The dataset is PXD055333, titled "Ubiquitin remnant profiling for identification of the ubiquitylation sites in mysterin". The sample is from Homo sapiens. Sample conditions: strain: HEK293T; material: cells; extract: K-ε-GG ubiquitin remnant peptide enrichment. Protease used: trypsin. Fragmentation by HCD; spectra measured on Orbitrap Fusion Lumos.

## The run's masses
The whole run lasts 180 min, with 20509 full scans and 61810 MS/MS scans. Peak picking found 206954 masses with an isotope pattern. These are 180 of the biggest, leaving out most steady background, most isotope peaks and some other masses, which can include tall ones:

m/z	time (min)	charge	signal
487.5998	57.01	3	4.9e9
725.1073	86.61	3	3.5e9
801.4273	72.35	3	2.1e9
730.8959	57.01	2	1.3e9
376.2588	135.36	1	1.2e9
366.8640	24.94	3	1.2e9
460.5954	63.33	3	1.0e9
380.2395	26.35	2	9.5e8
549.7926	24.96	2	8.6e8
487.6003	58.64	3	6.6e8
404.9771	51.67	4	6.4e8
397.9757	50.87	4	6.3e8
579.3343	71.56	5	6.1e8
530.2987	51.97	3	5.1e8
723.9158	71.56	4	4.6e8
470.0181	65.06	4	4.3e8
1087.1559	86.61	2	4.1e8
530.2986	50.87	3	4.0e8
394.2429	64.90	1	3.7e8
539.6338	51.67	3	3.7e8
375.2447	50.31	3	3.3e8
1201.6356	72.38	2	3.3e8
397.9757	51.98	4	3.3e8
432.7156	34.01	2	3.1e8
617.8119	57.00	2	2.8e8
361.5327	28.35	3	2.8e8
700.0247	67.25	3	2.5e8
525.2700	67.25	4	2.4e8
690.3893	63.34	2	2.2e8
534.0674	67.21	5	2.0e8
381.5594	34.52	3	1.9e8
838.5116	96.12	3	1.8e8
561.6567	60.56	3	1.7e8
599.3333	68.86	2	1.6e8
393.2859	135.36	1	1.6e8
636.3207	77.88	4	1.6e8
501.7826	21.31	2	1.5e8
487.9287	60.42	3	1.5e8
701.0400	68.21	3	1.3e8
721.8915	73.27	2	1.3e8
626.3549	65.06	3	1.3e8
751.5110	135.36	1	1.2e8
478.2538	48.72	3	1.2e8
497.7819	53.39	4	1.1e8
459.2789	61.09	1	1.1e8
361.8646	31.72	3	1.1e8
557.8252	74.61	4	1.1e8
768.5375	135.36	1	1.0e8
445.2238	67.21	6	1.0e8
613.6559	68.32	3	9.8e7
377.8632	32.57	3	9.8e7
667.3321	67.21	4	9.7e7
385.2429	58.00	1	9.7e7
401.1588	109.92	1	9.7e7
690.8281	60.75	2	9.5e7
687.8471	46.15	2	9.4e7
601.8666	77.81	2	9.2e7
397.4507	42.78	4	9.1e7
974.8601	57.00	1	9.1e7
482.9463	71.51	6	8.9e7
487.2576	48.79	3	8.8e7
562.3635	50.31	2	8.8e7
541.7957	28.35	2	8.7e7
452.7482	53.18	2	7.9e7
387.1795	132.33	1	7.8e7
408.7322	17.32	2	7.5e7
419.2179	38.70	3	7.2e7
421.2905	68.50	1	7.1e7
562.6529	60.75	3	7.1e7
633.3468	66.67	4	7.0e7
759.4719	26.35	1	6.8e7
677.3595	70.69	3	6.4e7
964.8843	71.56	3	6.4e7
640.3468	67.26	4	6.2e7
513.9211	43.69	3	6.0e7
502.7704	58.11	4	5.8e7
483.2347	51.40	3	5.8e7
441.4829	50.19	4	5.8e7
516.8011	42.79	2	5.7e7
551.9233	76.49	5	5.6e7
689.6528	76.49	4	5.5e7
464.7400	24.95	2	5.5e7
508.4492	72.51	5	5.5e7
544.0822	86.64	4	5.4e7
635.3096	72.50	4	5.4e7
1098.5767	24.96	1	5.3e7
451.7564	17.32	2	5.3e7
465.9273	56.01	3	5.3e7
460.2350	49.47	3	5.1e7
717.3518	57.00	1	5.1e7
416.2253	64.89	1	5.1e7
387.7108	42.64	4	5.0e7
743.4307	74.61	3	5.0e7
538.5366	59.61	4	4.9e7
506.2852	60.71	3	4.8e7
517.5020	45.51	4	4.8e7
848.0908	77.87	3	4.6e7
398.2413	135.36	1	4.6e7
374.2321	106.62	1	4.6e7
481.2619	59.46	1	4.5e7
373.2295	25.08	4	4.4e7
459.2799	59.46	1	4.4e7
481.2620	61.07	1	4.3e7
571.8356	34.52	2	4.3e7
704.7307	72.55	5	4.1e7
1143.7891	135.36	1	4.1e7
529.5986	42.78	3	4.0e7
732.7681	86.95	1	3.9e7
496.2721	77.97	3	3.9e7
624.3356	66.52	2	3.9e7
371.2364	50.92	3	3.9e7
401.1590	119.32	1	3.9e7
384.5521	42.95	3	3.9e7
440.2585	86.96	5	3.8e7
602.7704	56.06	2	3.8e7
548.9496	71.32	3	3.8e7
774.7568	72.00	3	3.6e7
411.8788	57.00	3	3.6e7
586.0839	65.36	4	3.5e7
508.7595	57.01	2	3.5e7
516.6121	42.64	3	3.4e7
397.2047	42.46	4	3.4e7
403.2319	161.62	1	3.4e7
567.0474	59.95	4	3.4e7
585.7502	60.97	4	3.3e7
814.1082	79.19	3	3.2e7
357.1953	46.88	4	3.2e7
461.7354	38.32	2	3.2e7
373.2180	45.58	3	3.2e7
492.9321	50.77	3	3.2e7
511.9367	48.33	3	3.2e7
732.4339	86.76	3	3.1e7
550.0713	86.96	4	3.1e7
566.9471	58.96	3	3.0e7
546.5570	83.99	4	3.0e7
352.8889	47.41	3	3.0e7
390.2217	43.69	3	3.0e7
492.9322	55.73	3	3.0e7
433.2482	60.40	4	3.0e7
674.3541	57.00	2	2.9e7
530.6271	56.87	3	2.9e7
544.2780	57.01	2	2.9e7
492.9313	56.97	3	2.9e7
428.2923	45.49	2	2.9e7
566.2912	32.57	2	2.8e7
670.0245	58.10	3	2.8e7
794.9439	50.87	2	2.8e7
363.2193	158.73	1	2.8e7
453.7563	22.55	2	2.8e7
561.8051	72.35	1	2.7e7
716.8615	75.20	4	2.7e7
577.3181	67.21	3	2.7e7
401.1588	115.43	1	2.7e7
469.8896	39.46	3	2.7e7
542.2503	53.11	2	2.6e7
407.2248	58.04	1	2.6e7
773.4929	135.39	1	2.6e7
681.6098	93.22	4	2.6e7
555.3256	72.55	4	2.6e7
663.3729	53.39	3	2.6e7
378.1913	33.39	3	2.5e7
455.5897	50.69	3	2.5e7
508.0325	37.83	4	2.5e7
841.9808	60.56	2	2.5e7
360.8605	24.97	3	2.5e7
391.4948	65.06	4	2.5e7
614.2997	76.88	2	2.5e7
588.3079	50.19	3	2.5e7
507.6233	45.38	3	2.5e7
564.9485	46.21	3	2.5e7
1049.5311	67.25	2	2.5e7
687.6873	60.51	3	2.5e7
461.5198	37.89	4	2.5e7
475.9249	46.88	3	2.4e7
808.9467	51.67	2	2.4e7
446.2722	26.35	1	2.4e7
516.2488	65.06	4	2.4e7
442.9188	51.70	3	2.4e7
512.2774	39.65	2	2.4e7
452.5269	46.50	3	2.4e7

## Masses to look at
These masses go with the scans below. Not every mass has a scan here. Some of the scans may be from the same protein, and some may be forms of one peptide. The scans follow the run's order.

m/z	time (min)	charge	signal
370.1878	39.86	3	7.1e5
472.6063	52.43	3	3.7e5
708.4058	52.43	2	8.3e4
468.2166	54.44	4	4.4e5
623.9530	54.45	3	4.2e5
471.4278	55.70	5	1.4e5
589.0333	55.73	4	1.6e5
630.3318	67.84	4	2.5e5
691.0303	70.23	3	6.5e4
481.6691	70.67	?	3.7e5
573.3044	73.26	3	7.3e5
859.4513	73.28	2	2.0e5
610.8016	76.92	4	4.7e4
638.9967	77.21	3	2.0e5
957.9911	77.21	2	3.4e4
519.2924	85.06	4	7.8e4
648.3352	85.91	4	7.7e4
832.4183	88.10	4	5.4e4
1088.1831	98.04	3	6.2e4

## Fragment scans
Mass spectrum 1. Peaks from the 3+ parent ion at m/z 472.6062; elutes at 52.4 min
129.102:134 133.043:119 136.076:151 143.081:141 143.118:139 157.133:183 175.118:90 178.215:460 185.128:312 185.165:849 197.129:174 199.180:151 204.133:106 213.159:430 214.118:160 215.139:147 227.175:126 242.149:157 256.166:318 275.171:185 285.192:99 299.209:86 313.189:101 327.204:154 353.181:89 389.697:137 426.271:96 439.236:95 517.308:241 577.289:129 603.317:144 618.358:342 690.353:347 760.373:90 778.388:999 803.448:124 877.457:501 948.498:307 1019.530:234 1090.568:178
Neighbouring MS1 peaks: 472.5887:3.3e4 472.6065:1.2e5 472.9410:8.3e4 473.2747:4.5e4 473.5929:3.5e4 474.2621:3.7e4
Top candidate: VLLAAAVC[+57.0215]TK[+114.0429]AGK - 99%
Peak labels:
  204.133 y2
  275.171 y3
  517.308 y4
  618.358 y5
  778.388 y6
  389.697 y6++
  877.457 y7
  439.236 y7++
  948.498 y8
  1019.530 y9
  1090.568 y10
  213.159 b2
  129.102 y1-H2O
  760.373 y6-H2O
  185.165 a2
  143.081 int. AA
  157.133 int. LA-CO
  185.128 int. LA
  199.180 int. LL-CO
  214.118 int. AAA
  227.175 int. LL
  242.149 int. AAV
  256.166 int. LAA
  313.189 int. AAAV
  327.204 int. LAAA
  133.043 imm. C(cam)

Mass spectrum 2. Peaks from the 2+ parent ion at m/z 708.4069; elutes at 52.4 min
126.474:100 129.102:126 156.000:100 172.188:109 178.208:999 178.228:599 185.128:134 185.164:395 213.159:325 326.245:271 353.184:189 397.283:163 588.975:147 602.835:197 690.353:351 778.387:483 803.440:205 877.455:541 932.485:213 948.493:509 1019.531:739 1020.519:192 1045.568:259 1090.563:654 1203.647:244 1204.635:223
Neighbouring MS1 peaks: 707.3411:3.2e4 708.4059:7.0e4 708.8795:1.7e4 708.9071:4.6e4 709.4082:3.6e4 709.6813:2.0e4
Same neutral mass as scan 1, in a different charge state and at about the same time. Shared peaks include scan 1's b2, y6, y7, y8, y9 and y10.
Top candidate: VLLAAAVC[+57.0215]TK[+114.0429]AGK - 95%
Peak labels:
  778.387 y6
  877.455 y7
  948.493 y8
  1019.531 y9
  1090.563 y10
  1203.647 y11
  213.159 b2
  326.245 b3
  397.283 b4
  129.102 y1-H2O
  185.164 a2
  185.128 int. LA

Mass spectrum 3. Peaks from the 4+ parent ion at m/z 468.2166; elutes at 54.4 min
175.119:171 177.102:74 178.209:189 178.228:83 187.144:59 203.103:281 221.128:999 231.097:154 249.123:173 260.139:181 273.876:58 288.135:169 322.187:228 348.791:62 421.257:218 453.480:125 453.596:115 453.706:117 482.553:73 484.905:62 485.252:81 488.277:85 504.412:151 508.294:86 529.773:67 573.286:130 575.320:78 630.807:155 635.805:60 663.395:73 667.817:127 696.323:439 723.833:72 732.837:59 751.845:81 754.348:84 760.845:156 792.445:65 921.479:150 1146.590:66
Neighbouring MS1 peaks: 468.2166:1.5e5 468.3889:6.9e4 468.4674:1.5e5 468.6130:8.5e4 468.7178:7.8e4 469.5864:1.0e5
Top candidate: TFTEMDSHEEK[+114.0429]VFR - 99%
Peak labels:
  175.119 y1
  322.187 y2
  421.257 y3
  663.395 y4
  792.445 y5
  921.479 y6
  529.773 y7++
  573.286 y8++
  630.807 y9++
  696.323 y10++
  760.845 y11++
  249.123 b2
  751.845 y11-H2O++
  221.128 a2
  203.103 int. TE-CO
  231.097 int. TE

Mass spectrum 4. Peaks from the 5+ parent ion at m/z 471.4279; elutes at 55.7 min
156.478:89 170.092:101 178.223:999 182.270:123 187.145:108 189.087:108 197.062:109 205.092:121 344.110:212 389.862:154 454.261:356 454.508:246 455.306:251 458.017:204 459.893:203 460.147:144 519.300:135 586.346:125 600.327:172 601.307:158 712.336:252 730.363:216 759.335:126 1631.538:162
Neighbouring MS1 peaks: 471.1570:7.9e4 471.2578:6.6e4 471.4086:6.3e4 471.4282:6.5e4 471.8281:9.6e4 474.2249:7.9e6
Top candidate: TSEATK[+114.0429]MHAPPINMESVHMK - 60%
Peak labels:
  601.307 y5
  730.363 y6
  189.087 b2
  712.336 y6-H2O

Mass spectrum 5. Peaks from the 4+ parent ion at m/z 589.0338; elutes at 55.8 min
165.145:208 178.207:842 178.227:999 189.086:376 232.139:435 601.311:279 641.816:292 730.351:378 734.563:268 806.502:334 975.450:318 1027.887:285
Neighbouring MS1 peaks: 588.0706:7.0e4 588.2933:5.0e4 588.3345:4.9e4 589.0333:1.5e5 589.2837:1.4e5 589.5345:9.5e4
Top candidate: TSEATK[+114.0429]MHAPPINMESVHMK - 90%
Peak labels:
  601.311 y5
  730.351 y6
  975.450 y8
  641.816 y11++
  189.086 b2

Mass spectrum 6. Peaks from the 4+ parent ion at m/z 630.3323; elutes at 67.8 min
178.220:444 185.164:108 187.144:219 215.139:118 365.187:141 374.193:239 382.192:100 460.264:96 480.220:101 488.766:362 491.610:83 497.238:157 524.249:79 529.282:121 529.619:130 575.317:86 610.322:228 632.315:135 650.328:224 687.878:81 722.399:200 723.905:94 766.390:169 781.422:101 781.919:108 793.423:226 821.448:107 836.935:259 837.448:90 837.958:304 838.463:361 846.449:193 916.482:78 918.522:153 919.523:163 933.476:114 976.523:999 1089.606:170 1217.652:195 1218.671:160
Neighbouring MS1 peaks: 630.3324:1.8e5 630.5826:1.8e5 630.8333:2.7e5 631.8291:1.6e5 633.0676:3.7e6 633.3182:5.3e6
Top candidate: GIPHSASPVSPDGVQIPLK[+114.0429]EYGR - 90%
Peak labels:
  524.249 y4
  766.390 y5
  976.523 y7
  488.766 y7++
  1089.606 y8
  1217.652 y9
  793.423 y13++
  529.282 y13+++
  836.935 y14++
  650.328 b7
  374.193 b8++
  846.449 b9
  933.476 b10
  632.315 b7-H2O
  365.187 b8-H2O++
  480.220 int. PHSAS
  497.238 int. PDGVQ
  610.322 int. PDGVQI
  529.619 y13+++ 13C

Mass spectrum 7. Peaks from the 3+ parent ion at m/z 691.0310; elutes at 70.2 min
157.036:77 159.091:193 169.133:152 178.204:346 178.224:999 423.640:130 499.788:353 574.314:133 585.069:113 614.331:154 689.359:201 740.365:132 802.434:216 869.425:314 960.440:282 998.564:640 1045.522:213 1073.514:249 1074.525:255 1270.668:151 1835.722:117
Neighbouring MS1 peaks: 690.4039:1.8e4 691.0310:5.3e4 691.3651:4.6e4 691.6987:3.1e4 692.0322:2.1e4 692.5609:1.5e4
Top candidate: RNTLEWC[+57.0215]LPVIDAK[+114.0429]NK - 75% / RNTLEWC[+57.0215]LPVIDAKNK[+114.0429] - 15%
The doubt is over which residue is modified.
Peak labels for the leading candidate:
  689.359 y5
  802.434 y6
  998.564 y8
  499.788 y8++
  614.331 b5
  960.440 b7
  1073.514 b8
  740.365 b12-H2O++
  1045.522 a8
  159.091 imm. W
  1074.525 b8 13C

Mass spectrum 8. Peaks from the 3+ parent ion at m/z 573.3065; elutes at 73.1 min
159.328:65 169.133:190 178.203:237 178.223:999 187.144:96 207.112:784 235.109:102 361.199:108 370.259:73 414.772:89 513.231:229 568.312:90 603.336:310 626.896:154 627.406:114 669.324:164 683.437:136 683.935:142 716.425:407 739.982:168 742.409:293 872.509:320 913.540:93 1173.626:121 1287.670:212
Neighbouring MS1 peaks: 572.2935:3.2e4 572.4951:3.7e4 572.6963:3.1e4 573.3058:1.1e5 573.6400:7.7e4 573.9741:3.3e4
Top candidate: SFPVNSDVGVLK[+114.0429]WR - 99%
Peak labels:
  361.199 y2
  603.336 y3
  716.425 y4
  872.509 y6
  1173.626 y9
  1287.670 y10
  742.409 y12++
  235.109 b2
  207.112 a2
  513.231 int. PVNSD

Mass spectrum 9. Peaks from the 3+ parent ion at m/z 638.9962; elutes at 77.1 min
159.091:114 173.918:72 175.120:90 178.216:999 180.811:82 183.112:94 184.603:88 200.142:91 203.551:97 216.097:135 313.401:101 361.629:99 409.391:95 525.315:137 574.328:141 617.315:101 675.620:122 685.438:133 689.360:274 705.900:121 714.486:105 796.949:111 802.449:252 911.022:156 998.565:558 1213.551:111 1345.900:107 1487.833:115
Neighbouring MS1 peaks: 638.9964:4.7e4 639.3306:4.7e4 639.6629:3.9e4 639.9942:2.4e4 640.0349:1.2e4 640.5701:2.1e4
Top candidate: NTLEWC[+57.0215]LPVIDAK[+114.0429]NK - 80% / NTLEWC[+57.0215]LPVIDAKNK[+114.0429] - 10%
The doubt is over which residue is modified.
Peak labels for the leading candidate:
  574.328 y4
  689.360 y5
  802.449 y6
  998.565 y8
  216.097 b2
  159.091 imm. W

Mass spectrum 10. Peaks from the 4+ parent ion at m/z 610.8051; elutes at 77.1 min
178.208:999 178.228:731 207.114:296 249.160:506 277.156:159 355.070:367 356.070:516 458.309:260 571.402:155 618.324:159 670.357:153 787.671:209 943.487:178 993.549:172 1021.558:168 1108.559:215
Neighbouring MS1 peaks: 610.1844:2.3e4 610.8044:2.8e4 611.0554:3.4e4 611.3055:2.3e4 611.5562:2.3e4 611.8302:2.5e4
Top candidate: YIYDSAFHPDTGEK[+114.0429]MILIGR - 60%
Peak labels:
  458.309 y4
  571.402 y5
  943.487 y16++
  277.156 b2
  249.160 a2

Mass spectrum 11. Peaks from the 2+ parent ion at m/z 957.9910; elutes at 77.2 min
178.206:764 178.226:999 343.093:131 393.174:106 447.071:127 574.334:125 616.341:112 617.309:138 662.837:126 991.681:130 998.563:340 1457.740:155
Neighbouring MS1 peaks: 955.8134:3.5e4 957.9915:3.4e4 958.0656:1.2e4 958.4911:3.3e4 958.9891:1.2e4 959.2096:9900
Top candidate: NTLEWC[+57.0215]LPVIDAK[+114.0429]NK - 50% / NTLEWC[+57.0215]LPVIDAKNK[+114.0429] - 5%
The doubt is over which residue is modified.
Peak labels for the leading candidate:
  574.334 y4
  998.563 y8
  1457.740 y11

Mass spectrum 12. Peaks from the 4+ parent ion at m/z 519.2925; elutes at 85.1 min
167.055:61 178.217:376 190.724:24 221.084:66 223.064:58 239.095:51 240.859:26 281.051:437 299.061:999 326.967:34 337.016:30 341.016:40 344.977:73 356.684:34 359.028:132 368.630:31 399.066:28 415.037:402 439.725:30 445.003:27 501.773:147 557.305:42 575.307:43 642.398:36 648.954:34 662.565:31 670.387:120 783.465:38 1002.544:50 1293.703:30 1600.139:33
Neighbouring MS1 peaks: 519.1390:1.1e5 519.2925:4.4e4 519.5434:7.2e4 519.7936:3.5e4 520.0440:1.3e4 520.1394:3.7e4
Top candidate: TRIEGLLAAFPK[+114.0429]LMNTGK - 80% / TRIEGLLAAFPKLMNTGK[+114.0429] - 10%
The doubt is over which residue is modified.
Peak labels for the leading candidate:
  1002.544 y8
  501.773 y8++
  575.307 y9++
  557.305 b5
  670.387 b6
  783.465 b7

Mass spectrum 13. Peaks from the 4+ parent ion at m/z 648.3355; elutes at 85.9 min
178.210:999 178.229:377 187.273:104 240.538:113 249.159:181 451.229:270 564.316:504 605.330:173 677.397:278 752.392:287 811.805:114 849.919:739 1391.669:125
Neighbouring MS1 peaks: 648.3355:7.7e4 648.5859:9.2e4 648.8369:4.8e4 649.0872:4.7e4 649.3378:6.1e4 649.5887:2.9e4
Top candidate: IHEAIIQSPPIDYFDVFK[+114.0429]ESK - 80% / IHEAIIQSPPIDYFDVFKESK[+114.0429] - 5%
The doubt is over which residue is modified.
Peak labels for the leading candidate:
  605.330 y4
  752.392 y5
  849.919 y13++
  451.229 b4
  564.316 b5
  677.397 b6

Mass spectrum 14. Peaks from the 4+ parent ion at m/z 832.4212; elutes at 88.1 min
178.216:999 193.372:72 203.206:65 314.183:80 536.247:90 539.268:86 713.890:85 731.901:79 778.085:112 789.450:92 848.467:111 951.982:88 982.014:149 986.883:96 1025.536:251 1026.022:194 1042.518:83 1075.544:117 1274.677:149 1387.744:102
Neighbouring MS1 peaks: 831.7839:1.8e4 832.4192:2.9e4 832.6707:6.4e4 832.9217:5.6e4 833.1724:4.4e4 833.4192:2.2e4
Top candidate: K[+114.0429]APGFGGFGSSAVSGGSTAAMITETIIETDKPK - 60%
Peak labels:
  1274.677 y11
  1387.744 y12
  982.014 y19++
  1025.536 y20++
  314.183 b2

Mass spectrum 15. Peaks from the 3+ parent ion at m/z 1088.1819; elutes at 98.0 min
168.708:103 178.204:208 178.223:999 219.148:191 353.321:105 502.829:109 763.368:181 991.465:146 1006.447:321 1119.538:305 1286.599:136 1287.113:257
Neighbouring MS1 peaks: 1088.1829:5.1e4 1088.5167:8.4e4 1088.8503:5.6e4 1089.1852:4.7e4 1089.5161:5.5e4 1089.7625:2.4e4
Top candidate: FVDTDIWNQYLEYQQSLLNESDGK[+114.0429]SR - 60%
Peak labels:
  763.368 y6
  1006.447 y8
  1119.538 y9
  1286.599 y20++
  991.465 b8
  219.148 a2

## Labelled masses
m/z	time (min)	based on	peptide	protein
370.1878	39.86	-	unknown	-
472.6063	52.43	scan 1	VLLAAAVC[+57.0215]TK[+114.0429]AGK	ARCN1
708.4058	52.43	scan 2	VLLAAAVC[+57.0215]TK[+114.0429]AGK	ARCN1
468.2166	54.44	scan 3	TFTEMDSHEEK[+114.0429]VFR	ARCN1
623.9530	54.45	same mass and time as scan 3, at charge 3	TFTEMDSHEEK[+114.0429]VFR	ARCN1
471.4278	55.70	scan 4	TSEATK[+114.0429]MHAPPINMESVHMK (uncertain)	ARCN1, if the peptide is right
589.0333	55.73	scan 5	TSEATK[+114.0429]MHAPPINMESVHMK	ARCN1
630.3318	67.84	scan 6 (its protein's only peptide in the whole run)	GIPHSASPVSPDGVQIPLK[+114.0429]EYGR	RHBDF2 (rests on one peptide)
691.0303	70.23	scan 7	RNTLEWC[+57.0215]LPVIDAK[+114.0429]NK (site uncertain)	ARCN1
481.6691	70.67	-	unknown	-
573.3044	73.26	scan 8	SFPVNSDVGVLK[+114.0429]WR	ARCN1
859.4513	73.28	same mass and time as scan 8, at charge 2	SFPVNSDVGVLK[+114.0429]WR	ARCN1
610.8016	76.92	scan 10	YIYDSAFHPDTGEK[+114.0429]MILIGR (uncertain)	SFXN1, if the peptide is right
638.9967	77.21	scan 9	NTLEWC[+57.0215]LPVIDAK[+114.0429]NK (site uncertain)	ARCN1
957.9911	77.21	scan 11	NTLEWC[+57.0215]LPVIDAK[+114.0429]NK (uncertain)	ARCN1, if the peptide is right
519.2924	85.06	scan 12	TRIEGLLAAFPK[+114.0429]LMNTGK (site uncertain)	ARCN1
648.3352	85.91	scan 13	IHEAIIQSPPIDYFDVFK[+114.0429]ESK (site uncertain)	ARMT1
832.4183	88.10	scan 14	K[+114.0429]APGFGGFGSSAVSGGSTAAMITETIIETDKPK (uncertain)	ARCN1, if the peptide is right
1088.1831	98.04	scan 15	FVDTDIWNQYLEYQQSLLNESDGK[+114.0429]SR (uncertain)	ARMT1, if the peptide is right

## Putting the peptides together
- Scans 1, 2, 3, 5, 7, 8, 9 and 12: 7 peptides of Coatomer subunit delta (ARCN1, P48444). These scans cover residues 2-14, 27-44, 132-145, 258-277, 352-365 and 435-450 of its 511 residues. Scans 4, 11 and 14 may belong here too.